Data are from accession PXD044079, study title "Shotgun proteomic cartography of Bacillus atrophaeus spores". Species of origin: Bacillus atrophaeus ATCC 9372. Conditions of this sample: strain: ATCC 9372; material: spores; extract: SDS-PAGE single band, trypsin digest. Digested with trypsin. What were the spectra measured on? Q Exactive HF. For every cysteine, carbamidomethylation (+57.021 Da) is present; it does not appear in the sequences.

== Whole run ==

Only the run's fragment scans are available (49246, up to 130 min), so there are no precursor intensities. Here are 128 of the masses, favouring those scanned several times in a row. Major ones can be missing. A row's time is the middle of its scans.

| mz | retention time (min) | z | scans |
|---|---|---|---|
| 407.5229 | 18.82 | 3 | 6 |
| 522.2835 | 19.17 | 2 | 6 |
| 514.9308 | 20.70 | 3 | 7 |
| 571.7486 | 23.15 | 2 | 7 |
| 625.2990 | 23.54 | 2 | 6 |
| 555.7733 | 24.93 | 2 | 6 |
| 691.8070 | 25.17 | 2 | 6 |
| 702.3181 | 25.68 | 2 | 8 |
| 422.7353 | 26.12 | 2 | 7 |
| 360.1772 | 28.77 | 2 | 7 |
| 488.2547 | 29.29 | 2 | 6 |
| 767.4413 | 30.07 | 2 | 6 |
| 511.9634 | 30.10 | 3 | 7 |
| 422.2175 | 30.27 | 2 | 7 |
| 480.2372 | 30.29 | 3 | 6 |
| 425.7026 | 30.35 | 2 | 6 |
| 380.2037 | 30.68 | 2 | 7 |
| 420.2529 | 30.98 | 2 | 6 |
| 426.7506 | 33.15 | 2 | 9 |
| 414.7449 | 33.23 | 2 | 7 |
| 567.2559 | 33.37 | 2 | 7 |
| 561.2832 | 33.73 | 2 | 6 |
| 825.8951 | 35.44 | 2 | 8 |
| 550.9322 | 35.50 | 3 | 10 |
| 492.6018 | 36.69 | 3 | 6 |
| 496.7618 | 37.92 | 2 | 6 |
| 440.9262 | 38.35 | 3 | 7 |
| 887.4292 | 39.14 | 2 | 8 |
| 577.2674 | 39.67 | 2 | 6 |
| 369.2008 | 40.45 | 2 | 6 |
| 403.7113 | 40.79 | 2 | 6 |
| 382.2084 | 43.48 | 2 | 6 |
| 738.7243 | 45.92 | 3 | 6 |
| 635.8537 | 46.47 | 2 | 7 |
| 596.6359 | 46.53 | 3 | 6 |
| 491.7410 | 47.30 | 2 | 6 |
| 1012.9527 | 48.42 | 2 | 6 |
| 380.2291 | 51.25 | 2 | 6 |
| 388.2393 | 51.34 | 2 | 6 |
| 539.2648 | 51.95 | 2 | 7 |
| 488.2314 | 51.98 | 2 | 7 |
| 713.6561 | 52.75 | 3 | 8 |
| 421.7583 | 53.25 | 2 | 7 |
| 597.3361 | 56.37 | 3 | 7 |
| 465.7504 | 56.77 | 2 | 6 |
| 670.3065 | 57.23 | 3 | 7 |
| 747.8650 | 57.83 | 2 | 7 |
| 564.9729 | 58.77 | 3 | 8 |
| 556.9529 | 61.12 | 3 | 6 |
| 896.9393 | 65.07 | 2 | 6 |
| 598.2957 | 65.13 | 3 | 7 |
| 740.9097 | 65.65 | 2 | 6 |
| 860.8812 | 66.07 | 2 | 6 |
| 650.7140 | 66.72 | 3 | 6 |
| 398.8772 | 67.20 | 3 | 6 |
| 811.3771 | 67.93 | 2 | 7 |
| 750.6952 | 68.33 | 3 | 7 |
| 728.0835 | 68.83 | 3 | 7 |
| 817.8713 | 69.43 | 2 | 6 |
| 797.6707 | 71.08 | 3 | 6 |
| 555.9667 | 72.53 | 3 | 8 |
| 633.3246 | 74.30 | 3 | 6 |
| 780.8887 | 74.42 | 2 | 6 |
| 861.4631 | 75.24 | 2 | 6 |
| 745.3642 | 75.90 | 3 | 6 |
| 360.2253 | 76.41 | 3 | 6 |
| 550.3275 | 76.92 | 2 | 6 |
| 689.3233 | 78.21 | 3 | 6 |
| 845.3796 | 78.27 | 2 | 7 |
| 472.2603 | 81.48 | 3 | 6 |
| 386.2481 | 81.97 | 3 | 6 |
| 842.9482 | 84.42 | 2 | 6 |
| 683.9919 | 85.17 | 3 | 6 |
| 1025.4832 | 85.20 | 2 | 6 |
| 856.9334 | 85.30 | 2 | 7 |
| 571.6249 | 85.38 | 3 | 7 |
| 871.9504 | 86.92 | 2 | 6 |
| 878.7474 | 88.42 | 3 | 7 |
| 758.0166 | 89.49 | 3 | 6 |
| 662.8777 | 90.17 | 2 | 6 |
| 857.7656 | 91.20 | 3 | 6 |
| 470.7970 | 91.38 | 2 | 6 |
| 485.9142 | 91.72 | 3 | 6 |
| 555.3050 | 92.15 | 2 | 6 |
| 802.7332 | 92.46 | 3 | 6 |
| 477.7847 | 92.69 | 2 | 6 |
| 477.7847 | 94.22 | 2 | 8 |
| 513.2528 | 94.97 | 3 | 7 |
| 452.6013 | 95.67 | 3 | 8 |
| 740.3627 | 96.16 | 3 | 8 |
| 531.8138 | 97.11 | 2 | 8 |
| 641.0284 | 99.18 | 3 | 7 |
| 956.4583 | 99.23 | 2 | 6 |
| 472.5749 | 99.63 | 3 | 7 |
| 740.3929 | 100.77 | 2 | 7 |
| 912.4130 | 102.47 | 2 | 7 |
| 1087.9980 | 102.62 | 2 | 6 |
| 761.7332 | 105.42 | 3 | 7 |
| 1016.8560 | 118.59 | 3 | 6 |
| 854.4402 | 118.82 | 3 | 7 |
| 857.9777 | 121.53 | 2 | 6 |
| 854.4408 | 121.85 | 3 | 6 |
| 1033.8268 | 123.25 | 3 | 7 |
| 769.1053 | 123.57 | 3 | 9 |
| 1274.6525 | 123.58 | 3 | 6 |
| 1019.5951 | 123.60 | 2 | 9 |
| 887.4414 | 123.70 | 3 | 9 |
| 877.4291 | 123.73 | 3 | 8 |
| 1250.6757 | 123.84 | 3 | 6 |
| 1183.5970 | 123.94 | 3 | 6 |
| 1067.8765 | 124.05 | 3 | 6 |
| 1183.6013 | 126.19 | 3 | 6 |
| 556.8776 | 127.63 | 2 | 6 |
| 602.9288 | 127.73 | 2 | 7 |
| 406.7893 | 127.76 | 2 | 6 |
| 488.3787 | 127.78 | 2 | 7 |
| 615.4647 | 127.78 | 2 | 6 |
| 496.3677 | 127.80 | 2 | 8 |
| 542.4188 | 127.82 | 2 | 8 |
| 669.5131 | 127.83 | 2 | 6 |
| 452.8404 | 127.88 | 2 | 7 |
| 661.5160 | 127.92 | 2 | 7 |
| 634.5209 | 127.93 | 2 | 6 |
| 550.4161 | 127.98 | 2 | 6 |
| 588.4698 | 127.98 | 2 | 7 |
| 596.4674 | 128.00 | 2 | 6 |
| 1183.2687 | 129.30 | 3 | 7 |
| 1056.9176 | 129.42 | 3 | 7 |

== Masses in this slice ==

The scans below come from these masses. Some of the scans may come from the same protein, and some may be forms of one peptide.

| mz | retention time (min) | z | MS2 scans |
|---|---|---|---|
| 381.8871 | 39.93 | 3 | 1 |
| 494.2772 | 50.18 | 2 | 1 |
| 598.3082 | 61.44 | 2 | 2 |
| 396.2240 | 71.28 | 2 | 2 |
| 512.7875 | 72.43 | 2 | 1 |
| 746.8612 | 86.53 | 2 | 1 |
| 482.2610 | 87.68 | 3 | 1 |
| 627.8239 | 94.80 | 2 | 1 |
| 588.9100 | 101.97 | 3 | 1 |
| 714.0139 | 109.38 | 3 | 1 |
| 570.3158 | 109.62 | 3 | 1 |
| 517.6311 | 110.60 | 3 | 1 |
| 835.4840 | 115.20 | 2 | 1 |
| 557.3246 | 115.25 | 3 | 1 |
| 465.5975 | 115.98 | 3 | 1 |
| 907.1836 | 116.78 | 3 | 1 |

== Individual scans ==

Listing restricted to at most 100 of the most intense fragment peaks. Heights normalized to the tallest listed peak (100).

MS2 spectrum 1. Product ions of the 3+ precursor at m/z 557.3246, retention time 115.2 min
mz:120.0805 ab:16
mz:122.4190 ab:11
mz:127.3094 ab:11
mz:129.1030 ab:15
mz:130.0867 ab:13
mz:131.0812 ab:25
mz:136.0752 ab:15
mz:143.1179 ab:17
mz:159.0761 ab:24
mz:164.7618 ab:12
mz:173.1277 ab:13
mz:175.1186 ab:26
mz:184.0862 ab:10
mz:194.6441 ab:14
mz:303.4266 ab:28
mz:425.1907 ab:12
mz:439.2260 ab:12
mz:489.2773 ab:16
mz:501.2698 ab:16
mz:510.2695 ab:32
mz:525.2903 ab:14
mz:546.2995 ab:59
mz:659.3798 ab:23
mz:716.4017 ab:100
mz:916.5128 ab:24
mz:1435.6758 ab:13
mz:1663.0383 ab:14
Explained peaks:
175.1186  y1
489.2773  y4
546.2995  y5
659.3798  y6
716.4017  y7
916.5128  y9
159.0761  b2
439.2260  b6-H2O
510.2695  b7-H2O
131.0812  a2
Leading candidate: SAAGLGAILSLGIGNTVR [fairly confident, 90%]

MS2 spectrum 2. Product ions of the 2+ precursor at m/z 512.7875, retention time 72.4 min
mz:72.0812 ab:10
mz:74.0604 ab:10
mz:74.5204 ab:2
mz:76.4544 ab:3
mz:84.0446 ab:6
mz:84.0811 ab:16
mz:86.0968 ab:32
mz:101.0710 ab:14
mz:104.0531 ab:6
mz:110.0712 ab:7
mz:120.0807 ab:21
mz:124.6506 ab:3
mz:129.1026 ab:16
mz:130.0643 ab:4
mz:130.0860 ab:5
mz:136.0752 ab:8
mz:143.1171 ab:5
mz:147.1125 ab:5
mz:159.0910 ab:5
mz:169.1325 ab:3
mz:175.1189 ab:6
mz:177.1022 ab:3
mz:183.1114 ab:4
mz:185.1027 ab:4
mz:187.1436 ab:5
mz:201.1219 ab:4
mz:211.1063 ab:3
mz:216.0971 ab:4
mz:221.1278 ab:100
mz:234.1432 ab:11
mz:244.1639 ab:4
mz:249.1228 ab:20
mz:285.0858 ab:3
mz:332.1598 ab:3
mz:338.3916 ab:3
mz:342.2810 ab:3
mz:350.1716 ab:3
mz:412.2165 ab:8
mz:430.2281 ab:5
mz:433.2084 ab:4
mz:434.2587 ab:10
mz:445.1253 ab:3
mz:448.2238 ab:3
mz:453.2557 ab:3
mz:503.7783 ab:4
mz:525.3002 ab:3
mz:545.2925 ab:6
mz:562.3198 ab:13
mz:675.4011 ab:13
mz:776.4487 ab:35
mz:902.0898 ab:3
Explained peaks:
147.1125  y1
234.1432  y2
434.2587  y4
562.3198  y5
675.4011  y6
776.4487  y7
249.1228  b2
350.1716  b3
129.1026  y1-H2O
130.0860  y1-NH3
545.2925  y5-NH3
453.2557  y8-H2O++
332.1598  b3-H2O
74.0604  a1
221.1278  a2
503.7783  precursor-H2O++
183.1114  internal SI-H2O
201.1219  internal SI
216.0971  internal QS
430.2281  internal TLQS
84.0446  Imm-Q-NH3
84.0811  Imm-K-NH3
86.0968  Imm-L/I
101.0710  Imm-Q
120.0807  Imm-F
Leading candidate: TFTLQSISK [confident, 99%]

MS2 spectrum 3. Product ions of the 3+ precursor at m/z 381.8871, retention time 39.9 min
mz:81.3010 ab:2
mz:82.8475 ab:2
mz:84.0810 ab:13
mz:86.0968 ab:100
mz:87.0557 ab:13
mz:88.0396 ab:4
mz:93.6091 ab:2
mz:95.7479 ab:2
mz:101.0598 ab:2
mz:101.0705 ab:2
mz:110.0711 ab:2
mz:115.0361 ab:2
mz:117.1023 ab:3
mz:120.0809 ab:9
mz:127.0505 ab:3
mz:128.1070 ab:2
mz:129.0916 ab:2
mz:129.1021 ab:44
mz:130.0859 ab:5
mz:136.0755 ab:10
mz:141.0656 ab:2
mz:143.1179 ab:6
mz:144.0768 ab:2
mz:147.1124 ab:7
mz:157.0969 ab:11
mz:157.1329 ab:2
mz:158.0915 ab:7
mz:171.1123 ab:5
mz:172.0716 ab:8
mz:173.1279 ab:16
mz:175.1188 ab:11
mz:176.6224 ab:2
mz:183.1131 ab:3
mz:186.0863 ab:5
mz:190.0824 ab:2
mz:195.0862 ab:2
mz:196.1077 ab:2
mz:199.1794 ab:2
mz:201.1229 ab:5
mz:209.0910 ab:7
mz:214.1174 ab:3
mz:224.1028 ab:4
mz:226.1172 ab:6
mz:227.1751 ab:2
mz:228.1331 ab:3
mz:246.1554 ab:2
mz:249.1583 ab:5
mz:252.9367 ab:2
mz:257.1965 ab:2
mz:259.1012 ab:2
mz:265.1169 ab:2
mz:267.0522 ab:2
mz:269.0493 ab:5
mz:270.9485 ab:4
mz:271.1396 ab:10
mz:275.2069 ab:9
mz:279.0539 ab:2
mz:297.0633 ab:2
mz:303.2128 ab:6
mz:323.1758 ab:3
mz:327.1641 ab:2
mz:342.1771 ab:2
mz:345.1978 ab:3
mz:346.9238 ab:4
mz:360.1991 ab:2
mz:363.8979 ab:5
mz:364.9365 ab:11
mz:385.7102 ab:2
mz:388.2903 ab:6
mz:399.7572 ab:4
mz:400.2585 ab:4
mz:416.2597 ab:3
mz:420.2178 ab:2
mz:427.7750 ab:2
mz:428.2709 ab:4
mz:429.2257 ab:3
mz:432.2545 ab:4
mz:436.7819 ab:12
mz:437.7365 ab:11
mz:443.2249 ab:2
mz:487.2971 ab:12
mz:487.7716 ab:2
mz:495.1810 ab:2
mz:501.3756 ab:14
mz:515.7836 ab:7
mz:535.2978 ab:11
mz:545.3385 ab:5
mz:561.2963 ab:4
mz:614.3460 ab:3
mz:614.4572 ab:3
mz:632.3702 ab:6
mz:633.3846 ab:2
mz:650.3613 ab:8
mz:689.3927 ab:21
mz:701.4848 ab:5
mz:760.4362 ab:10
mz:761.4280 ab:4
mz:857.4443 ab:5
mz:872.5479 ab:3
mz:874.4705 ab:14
Explained peaks:
175.1188  y1
303.2128  y2
432.2545  y3
545.3385  y4
632.3702  y5
689.3927  y6
345.1978  y6++
874.4705  y8
437.7365  y8++
515.7836  y10++
171.1123  b2
158.0915  y1-NH3
857.4443  y8-NH3
429.2257  y8-NH3++
143.1179  a2
271.1396  internal GVN
342.1771  internal GVNA
84.0810  Imm-K-NH3
86.0968  Imm-L/I
87.0557  Imm-N
Leading candidate: IGVNAGSLEKR [confident, 99%]

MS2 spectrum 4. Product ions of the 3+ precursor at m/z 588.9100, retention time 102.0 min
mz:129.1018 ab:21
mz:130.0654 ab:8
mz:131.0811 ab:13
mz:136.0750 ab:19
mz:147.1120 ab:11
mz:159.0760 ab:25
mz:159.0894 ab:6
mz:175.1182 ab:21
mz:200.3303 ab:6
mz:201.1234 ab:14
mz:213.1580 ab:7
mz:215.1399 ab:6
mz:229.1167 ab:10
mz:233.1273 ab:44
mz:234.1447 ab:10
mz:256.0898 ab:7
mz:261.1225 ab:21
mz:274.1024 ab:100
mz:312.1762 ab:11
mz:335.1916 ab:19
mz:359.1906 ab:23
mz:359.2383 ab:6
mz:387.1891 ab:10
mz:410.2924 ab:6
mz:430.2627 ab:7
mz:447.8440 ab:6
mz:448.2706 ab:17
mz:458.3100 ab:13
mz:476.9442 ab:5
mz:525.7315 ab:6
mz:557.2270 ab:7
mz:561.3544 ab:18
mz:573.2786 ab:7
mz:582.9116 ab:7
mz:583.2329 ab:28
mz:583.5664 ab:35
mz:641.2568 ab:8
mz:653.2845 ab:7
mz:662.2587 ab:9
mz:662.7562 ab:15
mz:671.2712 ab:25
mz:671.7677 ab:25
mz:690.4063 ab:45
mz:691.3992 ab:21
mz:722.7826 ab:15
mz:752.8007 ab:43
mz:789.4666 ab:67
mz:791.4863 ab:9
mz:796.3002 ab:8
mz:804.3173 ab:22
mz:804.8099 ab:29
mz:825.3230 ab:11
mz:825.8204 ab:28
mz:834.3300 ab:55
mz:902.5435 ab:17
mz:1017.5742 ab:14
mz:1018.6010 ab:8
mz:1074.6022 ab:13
Explained peaks: none
Leading candidate: unassigned
Part of the spectrum fits: TGDIVEILTSK/2 at m/z 588.33, with y1 147.1120, b2 159.0760, y2 234.1447, b3 274.1024, y3 335.1916, b4 387.1891, y6 690.4063, y7 789.4666, y10 1074.6022

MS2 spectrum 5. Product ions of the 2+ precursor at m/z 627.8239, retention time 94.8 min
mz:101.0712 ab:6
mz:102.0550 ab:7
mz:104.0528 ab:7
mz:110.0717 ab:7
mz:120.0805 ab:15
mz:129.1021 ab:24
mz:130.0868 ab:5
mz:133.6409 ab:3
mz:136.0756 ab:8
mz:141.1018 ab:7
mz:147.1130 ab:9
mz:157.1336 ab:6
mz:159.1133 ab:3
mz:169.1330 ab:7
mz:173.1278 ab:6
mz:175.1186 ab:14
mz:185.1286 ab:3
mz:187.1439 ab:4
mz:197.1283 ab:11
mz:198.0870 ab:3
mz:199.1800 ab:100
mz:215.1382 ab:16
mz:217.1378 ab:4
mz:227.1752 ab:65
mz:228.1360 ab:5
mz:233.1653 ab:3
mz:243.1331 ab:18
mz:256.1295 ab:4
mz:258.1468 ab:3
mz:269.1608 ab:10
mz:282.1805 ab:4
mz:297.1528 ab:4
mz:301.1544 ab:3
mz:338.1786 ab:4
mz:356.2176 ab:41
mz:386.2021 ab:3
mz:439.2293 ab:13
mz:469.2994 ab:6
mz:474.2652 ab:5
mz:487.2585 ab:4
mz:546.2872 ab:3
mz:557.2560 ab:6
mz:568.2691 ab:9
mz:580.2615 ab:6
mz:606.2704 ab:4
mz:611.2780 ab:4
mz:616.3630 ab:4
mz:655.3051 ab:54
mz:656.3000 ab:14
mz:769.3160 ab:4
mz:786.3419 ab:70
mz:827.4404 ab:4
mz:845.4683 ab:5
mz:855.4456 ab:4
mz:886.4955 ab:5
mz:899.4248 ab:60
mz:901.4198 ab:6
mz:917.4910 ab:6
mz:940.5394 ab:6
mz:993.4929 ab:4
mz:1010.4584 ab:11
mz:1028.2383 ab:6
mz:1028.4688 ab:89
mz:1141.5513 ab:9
Explained peaks:
175.1186  y1
338.1786  y2
439.2293  y3
568.2691  y4
655.3051  y5
786.3419  y6
899.4248  y7
1028.4688  y8
1141.5513  y9
227.1752  b2
356.2176  b3
469.2994  b4
769.3160  y6-NH3
1010.4584  y8-H2O
199.1800  a2
215.1382  internal LE-CO
243.1331  internal LE
487.2585  internal LELM
102.0550  Imm-E
104.0528  Imm-M
136.0756  Imm-Y
Leading candidate: LLELMSETYR [confident, 99%]

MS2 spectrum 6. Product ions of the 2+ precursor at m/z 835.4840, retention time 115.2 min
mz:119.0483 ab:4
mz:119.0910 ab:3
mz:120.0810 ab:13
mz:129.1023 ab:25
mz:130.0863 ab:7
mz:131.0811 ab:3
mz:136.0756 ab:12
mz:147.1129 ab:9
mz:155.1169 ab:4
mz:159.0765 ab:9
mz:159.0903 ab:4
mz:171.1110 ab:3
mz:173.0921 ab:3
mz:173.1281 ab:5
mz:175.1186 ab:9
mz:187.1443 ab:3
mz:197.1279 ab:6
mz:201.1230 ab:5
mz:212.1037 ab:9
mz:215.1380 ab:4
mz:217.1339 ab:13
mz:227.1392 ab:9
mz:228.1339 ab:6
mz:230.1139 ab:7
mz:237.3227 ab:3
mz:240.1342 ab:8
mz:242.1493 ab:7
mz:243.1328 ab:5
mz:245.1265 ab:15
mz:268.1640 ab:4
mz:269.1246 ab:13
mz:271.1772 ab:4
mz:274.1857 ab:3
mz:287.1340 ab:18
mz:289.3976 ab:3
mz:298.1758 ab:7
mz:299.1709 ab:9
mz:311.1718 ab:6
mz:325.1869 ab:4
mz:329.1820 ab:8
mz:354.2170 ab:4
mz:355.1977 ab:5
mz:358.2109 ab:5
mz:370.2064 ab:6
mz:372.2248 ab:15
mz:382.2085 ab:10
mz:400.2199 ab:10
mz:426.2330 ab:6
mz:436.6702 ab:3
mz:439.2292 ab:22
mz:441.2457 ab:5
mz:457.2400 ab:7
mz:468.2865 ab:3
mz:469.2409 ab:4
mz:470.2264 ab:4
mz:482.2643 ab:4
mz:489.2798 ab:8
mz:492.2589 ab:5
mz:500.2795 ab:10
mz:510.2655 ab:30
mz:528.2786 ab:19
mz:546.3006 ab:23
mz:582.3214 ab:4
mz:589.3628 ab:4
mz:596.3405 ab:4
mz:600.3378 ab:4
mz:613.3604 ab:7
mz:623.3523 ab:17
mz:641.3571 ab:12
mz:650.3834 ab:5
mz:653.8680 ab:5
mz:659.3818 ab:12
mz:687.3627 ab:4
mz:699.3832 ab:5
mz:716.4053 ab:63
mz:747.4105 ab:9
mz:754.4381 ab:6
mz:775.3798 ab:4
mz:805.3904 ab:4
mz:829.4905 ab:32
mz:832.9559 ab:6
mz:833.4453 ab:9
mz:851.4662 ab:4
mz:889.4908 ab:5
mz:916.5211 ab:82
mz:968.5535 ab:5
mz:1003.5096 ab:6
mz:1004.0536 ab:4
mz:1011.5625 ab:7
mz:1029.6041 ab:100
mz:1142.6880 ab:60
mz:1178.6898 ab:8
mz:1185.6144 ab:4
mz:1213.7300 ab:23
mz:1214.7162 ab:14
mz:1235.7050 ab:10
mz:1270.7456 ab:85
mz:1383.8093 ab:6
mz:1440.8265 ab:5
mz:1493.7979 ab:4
The same neutral mass as scan 1, in a different charge state and at about the same time. Shared peaks include scan 1's b2, y1, y4, y5, y6, y7 and y9.
Explained peaks:
175.1186  y1
274.1857  y2
489.2798  y4
546.3006  y5
659.3818  y6
716.4053  y7
829.4905  y8
916.5211  y9
1029.6041  y10
1142.6880  y11
1213.7300  y12
1270.7456  y13
1383.8093  y14
159.0765  b2
230.1139  b3
287.1340  b4
400.2199  b5
457.2400  b6
528.2786  b7
641.3571  b8
754.4381  b9
358.2109  y3-NH3
699.3832  y7-NH3
212.1037  b3-H2O
269.1246  b4-H2O
382.2085  b5-H2O
439.2292  b6-H2O
510.2655  b7-H2O
623.3523  b8-H2O
131.0811  a2
372.2248  a5
500.2795  a7
171.1110  internal GL
173.1281  internal LS-CO
201.1230  internal LS
228.1339  internal GLG
242.1493  internal AGL
299.1709  internal AGLG
Leading candidate: SAAGLGAILSLGIGNTVR [confident, 99%]

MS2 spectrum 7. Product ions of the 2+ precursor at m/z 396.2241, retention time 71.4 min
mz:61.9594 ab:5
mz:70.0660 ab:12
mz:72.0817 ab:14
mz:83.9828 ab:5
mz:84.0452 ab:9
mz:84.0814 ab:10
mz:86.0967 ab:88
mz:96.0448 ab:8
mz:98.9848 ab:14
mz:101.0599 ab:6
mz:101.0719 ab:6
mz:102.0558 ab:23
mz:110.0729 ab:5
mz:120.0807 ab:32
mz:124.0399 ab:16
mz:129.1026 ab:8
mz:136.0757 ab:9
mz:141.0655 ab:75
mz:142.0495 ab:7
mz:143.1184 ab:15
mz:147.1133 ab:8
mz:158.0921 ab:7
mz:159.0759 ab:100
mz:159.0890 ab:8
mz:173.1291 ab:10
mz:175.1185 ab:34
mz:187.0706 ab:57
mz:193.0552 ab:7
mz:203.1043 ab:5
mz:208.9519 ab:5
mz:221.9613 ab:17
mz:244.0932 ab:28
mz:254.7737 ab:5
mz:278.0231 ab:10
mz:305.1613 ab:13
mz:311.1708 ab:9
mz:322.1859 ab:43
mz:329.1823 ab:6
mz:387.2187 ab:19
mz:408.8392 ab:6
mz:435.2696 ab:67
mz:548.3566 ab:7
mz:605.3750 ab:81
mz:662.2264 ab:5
Explained peaks:
175.1185  y1
322.1859  y2
435.2696  y3
548.3566  y4
605.3750  y5
187.0706  b2
244.0932  b3
158.0921  y1-NH3
305.1613  y2-NH3
159.0759  a2
387.2187  precursor-H2O++
84.0452  Imm-E-H2O
86.0967  Imm-L/I
102.0558  Imm-E
120.0807  Imm-F
Leading candidate: GEGLLFR [confident, 99%]

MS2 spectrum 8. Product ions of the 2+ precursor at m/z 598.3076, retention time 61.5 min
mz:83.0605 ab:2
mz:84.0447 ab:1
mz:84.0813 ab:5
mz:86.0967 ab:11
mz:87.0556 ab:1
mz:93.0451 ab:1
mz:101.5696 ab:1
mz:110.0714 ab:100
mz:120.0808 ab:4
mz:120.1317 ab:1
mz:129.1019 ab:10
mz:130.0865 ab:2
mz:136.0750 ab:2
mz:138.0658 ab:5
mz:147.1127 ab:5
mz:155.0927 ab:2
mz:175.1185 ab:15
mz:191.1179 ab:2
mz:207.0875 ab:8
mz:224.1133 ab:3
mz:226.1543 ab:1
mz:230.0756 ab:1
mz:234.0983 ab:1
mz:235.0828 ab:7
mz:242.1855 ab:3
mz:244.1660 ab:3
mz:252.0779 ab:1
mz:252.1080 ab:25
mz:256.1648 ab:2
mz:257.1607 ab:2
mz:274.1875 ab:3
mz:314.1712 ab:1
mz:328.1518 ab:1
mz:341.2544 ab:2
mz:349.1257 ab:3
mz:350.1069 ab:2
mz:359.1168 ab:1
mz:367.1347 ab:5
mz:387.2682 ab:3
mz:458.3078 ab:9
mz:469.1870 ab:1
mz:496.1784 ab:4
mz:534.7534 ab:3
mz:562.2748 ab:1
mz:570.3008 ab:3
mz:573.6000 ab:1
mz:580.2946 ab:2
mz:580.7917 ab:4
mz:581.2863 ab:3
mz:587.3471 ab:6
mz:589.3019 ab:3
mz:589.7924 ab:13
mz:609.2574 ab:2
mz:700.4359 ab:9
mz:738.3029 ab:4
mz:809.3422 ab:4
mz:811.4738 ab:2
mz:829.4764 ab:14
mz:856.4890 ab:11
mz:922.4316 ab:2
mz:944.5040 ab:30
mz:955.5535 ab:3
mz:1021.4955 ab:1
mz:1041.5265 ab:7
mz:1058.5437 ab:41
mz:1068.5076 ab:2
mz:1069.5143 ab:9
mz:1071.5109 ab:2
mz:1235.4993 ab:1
Explained peaks:
175.1185  y1
274.1875  y2
387.2682  y3
458.3078  y4
587.3471  y5
700.4359  y6
829.4764  y7
944.5040  y8
1058.5437  y9
252.1080  b2
367.1347  b3
496.1784  b4
609.2574  b5
738.3029  b6
809.3422  b7
922.4316  b8
1021.4955  b9
257.1607  y2-NH3
811.4738  y7-H2O
1041.5265  y9-NH3
234.0983  b2-H2O
235.0828  b2-NH3
349.1257  b3-H2O
350.1069  b3-NH3
224.1133  a2
589.3019  precursor-H2O++
589.7924  precursor-NH3++
230.0756  internal ND
314.1712  internal LEA
359.1168  internal NDE
84.0447  Imm-E-H2O
86.0967  Imm-L/I
87.0556  Imm-N
110.0714  Imm-H
Leading candidate: HNDELEALVR [confident, 99%]

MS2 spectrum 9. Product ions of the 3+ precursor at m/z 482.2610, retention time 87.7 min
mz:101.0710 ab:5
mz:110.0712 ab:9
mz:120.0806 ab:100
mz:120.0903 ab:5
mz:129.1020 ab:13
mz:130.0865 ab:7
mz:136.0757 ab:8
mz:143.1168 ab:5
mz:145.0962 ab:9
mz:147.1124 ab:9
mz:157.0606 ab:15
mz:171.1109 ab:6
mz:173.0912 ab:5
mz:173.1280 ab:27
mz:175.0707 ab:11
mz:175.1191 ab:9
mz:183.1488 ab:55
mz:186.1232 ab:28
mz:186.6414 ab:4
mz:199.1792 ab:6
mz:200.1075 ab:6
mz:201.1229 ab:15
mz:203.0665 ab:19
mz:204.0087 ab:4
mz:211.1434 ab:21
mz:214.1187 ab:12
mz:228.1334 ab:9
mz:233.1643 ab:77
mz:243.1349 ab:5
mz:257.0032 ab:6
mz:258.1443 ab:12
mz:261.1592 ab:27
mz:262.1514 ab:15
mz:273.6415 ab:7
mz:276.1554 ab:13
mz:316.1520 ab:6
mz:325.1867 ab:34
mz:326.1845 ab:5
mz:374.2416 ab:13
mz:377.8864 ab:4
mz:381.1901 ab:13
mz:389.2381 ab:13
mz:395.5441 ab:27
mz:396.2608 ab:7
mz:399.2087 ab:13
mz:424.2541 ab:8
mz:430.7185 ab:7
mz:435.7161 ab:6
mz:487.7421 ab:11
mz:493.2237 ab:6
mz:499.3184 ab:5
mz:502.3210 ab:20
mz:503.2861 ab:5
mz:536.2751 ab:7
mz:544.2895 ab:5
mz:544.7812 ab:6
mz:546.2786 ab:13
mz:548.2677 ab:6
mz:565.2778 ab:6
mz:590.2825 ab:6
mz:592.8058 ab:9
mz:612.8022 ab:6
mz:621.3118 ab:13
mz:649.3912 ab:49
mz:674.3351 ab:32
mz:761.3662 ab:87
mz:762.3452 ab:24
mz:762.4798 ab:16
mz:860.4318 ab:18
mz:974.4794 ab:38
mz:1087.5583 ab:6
Explained peaks:
175.1191  y1
262.1514  y2
399.2087  y3
200.1075  y3++
546.2786  y4
273.6415  y4++
674.3351  y6
761.3662  y7
381.1901  y7++
860.4318  y8
430.7185  y8++
974.4794  y9
487.7421  y9++
1087.5583  y10
544.2895  y10++
592.8058  y11++
395.5441  y11+++
261.1592  b2
233.1643  a2
183.1488  internal LP-CO
186.1232  internal NV-CO
211.1434  internal LP
214.1187  internal NV
228.1334  internal LN
325.1867  internal PLN
424.2541  internal PLNV
110.0712  Imm-H
120.0806  Imm-F
Leading candidate: FLPLNVSGAFHSR [confident, 99%]

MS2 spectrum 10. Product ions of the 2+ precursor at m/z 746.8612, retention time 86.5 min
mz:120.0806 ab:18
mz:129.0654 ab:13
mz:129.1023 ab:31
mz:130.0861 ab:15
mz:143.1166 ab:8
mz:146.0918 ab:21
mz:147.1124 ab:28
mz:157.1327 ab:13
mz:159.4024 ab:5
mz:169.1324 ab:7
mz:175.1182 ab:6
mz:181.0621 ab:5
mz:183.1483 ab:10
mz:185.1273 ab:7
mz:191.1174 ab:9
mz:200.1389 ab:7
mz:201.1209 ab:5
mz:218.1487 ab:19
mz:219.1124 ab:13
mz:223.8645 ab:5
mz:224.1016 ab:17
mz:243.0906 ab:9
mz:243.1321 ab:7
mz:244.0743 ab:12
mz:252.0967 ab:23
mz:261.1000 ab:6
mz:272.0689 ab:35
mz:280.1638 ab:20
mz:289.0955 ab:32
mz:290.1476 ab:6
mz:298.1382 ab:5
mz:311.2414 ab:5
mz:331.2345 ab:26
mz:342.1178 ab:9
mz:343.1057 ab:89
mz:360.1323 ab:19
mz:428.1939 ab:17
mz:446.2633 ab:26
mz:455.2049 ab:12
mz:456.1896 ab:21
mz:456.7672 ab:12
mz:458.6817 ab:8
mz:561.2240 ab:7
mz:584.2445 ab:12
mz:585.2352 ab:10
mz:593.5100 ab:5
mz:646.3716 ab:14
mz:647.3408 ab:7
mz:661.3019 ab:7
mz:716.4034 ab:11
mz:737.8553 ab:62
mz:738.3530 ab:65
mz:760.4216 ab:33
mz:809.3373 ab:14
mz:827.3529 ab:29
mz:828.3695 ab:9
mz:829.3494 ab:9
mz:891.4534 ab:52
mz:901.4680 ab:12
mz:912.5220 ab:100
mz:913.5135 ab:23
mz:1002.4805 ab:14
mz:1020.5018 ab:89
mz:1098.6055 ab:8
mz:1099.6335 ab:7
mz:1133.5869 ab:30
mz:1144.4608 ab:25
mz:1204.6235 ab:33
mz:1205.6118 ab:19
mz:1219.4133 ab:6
Explained peaks:
147.1124  y1
218.1487  y2
331.2345  y3
446.2633  y4
646.3716  y6
760.4216  y7
891.4534  y8
1020.5018  y9
1133.5869  y10
1204.6235  y11
289.0955  b2
360.1323  b3
129.1023  y1-H2O
130.0861  y1-NH3
200.1389  y2-H2O
201.1209  y2-NH3
1002.4805  y9-H2O
272.0689  b2-NH3
342.1178  b3-H2O
343.1057  b3-NH3
455.2049  b4-H2O
456.1896  b4-NH3
584.2445  b5-H2O
585.2352  b5-NH3
1144.4608  b10-H2O
261.1000  a2
737.8553  precursor-H2O++
738.3530  precursor-NH3++
157.1327  internal AI-CO
185.1273  internal AI
243.1321  internal IE
Leading candidate: QCAIEMNSLDLAK [confident, 99%]

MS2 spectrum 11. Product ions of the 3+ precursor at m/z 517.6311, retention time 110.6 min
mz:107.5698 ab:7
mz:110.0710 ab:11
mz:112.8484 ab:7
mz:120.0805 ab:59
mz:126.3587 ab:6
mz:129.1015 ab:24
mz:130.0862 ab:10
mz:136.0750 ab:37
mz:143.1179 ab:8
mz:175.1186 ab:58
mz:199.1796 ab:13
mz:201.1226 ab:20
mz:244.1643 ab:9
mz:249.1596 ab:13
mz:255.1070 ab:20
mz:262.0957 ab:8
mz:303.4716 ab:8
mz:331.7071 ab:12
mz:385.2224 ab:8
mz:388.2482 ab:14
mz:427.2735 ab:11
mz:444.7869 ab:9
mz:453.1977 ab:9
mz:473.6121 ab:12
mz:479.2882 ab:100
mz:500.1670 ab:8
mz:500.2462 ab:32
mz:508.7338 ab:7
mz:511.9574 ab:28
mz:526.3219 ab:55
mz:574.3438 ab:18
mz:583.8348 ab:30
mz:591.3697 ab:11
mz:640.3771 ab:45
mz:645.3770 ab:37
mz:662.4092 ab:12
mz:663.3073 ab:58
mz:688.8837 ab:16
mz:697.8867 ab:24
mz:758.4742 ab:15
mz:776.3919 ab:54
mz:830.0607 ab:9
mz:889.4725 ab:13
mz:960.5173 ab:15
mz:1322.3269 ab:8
Explained peaks:
175.1186  y1
591.3697  y4
662.4092  y5
331.7071  y5++
388.2482  y6++
444.7869  y7++
526.3219  y8++
583.8348  y9++
640.3771  y10++
479.2882  y11+++
385.2224  b3
500.2462  b4
663.3073  b5
776.3919  b6
889.4725  b7
960.5173  b8
688.8837  b11++
427.2735  y3-NH3
574.3438  y4-NH3
645.3770  y5-NH3
255.1070  b2-NH3
511.9574  precursor-NH3+++
120.0805  Imm-F
136.0750  Imm-Y
Leading candidate: DRLDYLLAFIRR [confident, 99%]

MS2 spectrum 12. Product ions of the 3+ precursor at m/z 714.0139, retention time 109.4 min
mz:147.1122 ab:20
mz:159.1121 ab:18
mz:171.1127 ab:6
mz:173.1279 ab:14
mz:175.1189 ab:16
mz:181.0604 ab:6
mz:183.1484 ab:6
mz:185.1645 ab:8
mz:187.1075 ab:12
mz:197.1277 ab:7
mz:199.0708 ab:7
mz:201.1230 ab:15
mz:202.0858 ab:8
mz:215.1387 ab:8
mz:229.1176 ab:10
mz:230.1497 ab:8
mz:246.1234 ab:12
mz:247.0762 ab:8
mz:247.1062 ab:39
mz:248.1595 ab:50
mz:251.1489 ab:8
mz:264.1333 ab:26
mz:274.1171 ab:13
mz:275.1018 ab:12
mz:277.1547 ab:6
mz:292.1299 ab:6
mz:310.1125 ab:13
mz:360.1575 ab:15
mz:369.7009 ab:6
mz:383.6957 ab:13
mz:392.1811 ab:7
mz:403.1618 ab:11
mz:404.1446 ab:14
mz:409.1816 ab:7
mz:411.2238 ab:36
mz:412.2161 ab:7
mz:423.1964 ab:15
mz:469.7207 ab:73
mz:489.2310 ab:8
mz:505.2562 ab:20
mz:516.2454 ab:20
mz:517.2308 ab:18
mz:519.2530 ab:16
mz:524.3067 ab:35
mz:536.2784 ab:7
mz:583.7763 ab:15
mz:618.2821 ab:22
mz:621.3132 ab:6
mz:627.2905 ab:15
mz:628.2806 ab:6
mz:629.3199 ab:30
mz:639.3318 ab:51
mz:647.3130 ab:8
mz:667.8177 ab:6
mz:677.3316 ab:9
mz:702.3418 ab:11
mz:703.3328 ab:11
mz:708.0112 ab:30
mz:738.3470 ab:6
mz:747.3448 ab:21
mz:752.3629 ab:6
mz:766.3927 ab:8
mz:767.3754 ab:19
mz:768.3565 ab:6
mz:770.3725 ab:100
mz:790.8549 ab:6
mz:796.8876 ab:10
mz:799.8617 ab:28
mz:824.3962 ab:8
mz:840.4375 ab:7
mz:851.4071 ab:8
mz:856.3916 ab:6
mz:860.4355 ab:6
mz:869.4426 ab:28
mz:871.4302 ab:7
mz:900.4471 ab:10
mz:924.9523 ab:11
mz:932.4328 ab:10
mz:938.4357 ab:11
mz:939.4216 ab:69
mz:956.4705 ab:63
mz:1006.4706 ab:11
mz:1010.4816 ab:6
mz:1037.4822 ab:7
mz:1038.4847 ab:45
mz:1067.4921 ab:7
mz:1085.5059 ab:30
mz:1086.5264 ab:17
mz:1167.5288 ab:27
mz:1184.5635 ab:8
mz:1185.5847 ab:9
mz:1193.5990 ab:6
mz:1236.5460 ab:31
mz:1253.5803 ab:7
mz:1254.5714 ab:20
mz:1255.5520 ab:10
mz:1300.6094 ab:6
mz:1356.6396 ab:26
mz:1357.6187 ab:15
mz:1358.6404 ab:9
Explained peaks:
147.1122  y1
248.1595  y2
411.2238  y3
524.3067  y4
639.3318  y5
770.3725  y6
869.4426  y7
956.4705  y8
1085.5059  y9
1356.6396  y12
747.3448  y13++
860.4355  y15++
924.9523  y16++
1006.4706  y17++
292.1299  b2
1184.5635  b10
230.1497  y2-H2O
621.3132  y5-H2O
752.3629  y6-H2O
1067.4921  y9-H2O
738.3470  y13-H2O++
274.1171  b2-H2O
275.1018  b2-NH3
403.1618  b3-H2O
404.1446  b3-NH3
516.2454  b4-H2O
517.2308  b4-NH3
629.3199  b5-H2O
766.3927  b6-H2O
767.3754  b6-NH3
383.6957  b6-H2O++
824.3962  b7-NH3
938.4357  b8-H2O
939.4216  b8-NH3
469.7207  b8-H2O++
1038.4847  b9-NH3
519.2530  b9-H2O++
1167.5288  b10-NH3
583.7763  b10-H2O++
1253.5803  b11-H2O
1254.5714  b11-NH3
627.2905  b11-H2O++
799.8617  b14-H2O++
856.3916  b15-H2O++
264.1333  a2
708.0112  precursor-H2O+++
159.1121  internal SV-CO
187.1075  internal SV
201.1230  internal VE-CO
229.1176  internal VE
247.0762  internal MD
251.1489  internal LH
277.1547  internal LY
310.1125  internal HGD
360.1575  internal MDL
392.1811  internal DLY
409.1816  internal HGDV
423.1964  internal LHGD
Leading candidate: QYEILHGDVESVMDLYTK [confident, 99%]

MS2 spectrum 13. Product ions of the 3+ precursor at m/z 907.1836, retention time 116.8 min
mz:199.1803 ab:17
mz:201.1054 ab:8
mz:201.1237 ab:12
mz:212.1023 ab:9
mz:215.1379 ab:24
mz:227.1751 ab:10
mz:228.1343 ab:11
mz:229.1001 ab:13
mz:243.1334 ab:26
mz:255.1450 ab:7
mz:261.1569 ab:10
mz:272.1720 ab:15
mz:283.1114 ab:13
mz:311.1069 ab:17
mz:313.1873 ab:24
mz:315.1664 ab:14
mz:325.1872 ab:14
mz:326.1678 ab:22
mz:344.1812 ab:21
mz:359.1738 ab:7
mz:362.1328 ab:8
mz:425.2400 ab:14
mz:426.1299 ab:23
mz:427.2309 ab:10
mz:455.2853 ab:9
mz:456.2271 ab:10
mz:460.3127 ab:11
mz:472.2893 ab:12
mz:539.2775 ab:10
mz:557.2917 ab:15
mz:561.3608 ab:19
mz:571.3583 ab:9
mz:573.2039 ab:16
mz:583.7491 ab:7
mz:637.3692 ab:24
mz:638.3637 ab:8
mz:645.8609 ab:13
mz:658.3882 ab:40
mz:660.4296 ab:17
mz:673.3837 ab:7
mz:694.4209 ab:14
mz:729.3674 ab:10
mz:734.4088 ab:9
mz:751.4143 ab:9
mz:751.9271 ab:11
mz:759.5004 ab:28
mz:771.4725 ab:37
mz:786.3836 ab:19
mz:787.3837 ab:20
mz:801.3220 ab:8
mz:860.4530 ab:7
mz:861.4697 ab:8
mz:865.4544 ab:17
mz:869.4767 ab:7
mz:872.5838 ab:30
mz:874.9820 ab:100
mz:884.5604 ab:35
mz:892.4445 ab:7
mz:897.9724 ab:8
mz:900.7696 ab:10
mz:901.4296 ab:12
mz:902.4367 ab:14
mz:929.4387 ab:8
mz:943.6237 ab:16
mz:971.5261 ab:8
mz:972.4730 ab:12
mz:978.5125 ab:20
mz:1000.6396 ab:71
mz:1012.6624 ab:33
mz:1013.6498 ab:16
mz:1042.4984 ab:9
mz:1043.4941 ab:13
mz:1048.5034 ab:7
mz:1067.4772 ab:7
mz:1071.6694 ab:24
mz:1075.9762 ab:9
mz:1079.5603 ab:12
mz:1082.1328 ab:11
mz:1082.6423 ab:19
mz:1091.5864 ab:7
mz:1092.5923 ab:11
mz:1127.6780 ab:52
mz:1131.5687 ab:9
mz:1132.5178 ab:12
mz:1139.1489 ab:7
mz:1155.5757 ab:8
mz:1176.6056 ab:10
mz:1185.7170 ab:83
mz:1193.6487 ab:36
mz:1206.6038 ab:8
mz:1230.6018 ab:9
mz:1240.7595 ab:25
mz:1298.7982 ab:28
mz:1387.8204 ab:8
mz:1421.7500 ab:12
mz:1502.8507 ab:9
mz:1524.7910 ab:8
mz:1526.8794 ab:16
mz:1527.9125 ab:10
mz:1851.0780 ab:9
Explained peaks:
460.3127  y4
561.3608  y5
660.4296  y6
759.5004  y7
872.5838  y8
943.6237  y9
1000.6396  y10
1071.6694  y11
1185.7170  y12
1298.7982  y13
1526.8794  y15
1851.0780  y18
1082.1328  y21++
1139.1489  y22++
243.1334  b2
344.1812  b3
557.2917  b5
869.4767  b8
1193.6487  b11
645.8609  b12++
1421.7500  b13
860.4530  b16++
326.1678  b3-H2O
425.2400  b4-H2O
539.2775  b5-H2O
1176.6056  b11-NH3
215.1379  a2
313.1873  internal PSK
315.1664  internal TVN
325.1872  internal PLN
359.1738  internal MIN
427.2309  internal NPSK
456.2271  internal LNPM
637.3692  internal PSKPLN
1082.6423  y21++ iso1
Leading candidate: LETVNPSKPLNPMINAGALVVTSLIK [confident, 99%]

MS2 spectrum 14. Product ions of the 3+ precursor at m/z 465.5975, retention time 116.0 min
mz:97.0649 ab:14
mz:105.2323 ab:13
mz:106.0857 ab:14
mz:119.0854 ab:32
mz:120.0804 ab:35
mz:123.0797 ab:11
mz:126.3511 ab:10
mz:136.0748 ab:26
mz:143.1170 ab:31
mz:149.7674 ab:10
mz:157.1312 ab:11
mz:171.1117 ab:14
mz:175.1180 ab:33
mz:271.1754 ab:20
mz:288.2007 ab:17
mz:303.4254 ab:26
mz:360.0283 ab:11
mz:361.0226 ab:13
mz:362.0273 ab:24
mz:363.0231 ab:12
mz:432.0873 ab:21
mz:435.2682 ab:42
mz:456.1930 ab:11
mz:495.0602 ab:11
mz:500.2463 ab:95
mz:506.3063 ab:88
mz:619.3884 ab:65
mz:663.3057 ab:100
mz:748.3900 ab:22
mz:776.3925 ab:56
Compared with scan 11, this peptide measures about 156.10 Da lighter. The peaks in common include scan 11's b4, b5, b6 and y1. Shifted by that mass: that scan's y4 to 435.2682 (y3 here), y5 to 506.3063 (y4 here).
Explained peaks:
175.1180  y1
288.2007  y2
435.2682  y3
506.3063  y4
619.3884  y5
500.2463  b4
663.3057  b5
776.3925  b6
271.1754  y2-NH3
748.3900  a6
120.0804  Imm-F
136.0748  Imm-Y
Leading candidate: DRLDYLLAFIR [confident, 99%]

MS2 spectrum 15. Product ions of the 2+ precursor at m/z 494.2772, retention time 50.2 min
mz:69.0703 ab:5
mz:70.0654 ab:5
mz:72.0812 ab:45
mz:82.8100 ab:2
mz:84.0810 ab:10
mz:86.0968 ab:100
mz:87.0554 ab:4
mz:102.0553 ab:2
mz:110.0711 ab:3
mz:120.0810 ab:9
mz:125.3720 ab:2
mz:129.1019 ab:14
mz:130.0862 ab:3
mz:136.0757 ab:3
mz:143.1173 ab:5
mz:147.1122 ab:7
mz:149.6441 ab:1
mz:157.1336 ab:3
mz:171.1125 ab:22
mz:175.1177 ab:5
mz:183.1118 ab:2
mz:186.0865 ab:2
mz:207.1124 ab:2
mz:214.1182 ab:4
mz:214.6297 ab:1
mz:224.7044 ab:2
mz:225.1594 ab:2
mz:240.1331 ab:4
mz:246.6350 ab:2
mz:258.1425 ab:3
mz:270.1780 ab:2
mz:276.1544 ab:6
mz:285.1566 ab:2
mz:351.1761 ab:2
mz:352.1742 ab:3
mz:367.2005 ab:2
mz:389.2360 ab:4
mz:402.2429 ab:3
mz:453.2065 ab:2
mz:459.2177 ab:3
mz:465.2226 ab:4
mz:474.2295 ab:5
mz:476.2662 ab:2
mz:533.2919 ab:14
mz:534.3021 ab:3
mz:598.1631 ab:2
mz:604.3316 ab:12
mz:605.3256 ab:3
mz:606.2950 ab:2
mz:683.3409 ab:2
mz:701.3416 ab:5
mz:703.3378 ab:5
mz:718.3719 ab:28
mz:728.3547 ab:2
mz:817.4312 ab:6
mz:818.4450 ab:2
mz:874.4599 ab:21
Against scan 3, the neutral mass is about 156.10 Da lighter. The peaks in common include scan 3's b2. Moved by the same mass: scan 3's y2 to 147.1122 (y1 here), y3 to 276.1544 (y2 here), y4 to 389.2360 (y3 here), y5 to 476.2662 (y4 here), y6 to 533.2919 (y5 here).
Explained peaks:
147.1122  y1
276.1544  y2
389.2360  y3
476.2662  y4
533.2919  y5
604.3316  y6
718.3719  y7
817.4312  y8
874.4599  y9
171.1125  b2
270.1780  b3
129.1019  y1-H2O
130.0862  y1-NH3
258.1425  y2-H2O
701.3416  y7-NH3
351.1761  y7-NH3++
367.2005  b4-NH3
143.1173  a2
186.0865  internal NA
214.1182  internal VN
285.1566  internal VNA
72.0812  Imm-V
84.0810  Imm-K-NH3
86.0968  Imm-L/I
87.0554  Imm-N
102.0553  Imm-E
Leading candidate: IGVNAGSLEK [confident, 99%]

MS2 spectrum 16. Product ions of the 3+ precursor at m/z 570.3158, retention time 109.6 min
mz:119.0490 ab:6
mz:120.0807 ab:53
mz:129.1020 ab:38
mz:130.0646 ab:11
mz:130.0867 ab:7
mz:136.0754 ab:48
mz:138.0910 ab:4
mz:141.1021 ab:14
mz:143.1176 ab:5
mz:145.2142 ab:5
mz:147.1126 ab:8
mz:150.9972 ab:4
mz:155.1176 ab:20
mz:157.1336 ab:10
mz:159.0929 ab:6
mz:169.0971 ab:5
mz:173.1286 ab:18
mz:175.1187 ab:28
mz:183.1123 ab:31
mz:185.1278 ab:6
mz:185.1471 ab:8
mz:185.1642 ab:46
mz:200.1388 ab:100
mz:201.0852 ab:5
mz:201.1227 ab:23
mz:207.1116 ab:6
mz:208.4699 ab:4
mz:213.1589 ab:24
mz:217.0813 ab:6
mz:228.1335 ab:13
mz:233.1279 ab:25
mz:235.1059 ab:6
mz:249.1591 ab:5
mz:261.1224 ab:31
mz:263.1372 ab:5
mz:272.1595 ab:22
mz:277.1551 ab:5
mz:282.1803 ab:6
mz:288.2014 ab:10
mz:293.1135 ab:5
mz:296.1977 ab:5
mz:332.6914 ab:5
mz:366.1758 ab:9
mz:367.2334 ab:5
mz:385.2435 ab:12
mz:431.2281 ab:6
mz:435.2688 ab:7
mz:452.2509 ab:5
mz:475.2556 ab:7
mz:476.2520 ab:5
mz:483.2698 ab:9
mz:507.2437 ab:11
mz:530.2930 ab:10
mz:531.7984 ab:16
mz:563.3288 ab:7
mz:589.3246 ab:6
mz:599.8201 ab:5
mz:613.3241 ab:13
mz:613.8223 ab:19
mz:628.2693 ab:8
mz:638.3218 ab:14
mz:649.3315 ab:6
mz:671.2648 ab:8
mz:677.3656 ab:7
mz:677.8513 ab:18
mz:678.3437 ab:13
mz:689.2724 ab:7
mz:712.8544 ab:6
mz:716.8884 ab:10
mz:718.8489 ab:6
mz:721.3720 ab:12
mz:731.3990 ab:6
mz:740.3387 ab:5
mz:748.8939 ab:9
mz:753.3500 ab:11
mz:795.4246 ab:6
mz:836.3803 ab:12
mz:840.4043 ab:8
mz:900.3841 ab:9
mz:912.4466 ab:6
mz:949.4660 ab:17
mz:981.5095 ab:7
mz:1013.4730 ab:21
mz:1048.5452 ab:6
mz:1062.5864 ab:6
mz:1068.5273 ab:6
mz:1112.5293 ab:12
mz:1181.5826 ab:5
Explained peaks:
175.1187  y1
475.2556  y4
638.3218  y5
753.3500  y6
900.3841  y7
1013.4730  y8
507.2437  y8++
1112.5293  y9
613.3241  y10++
748.8939  y13++
213.1589  b2
949.4660  y8-CH4SO
1048.5452  y9-CH4SO
716.8884  y13-CH4SO++
282.1803  b3-H2O
185.1642  a2
272.1595  internal SLA
385.2435  internal LSLA
136.0754  Imm-Y
613.8223  y10++ iso1
Leading candidate: VLSLALVLM[Oxidation]DYGKDR [confident, 99%]

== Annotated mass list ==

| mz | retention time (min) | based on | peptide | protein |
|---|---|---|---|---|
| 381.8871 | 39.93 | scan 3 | IGVNAGSLEKR | ispG |
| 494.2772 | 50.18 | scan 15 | IGVNAGSLEK | ispG |
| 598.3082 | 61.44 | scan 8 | HNDELEALVR | glsA |
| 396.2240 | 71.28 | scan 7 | GEGLLFR | ispG |
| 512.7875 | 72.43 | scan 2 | TFTLQSISK | glsA |
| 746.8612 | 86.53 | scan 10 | QCAIEMNSLDLAK | glsA |
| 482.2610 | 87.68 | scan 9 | FLPLNVSGAFHSR | Malonyl CoA-acyl carrier protein transacylase (A0ABM5LWJ9) |
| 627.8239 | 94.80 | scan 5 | LLELMSETYR | glsA |
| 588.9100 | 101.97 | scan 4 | unassigned | - |
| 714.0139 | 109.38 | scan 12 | QYEILHGDVESVMDLYTK | glsA |
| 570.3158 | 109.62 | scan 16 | VLSLALVLM[Oxidation]DYGKDR | glsA |
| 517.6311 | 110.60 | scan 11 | DRLDYLLAFIRR | glsA |
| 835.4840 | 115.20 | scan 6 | SAAGLGAILSLGIGNTVR | ispG |
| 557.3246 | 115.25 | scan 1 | SAAGLGAILSLGIGNTVR | ispG |
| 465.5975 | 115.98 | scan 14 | DRLDYLLAFIR | glsA |
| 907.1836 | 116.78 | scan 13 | LETVNPSKPLNPMINAGALVVTSLIK | glsA |

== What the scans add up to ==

- Scans 1, 3, 6, 7 and 15: 4 peptides of 4-hydroxy-3-methylbut-2-en-1-yl diphosphate synthase (flavodoxin) (ispG, A0ABM5LZ20). These scans cover residues 132-142, 218-235 and 323-329 of its 370 residues.
- Scans 2, 5, 8, 10, 11, 12, 13, 14 and 16: 9 peptides of Glutaminase (glsA, A0ABM5LVY8). These scans cover residues 5-14, 60-83, 103-128, 134-145, 178-208 and 296-305 of its 309 residues.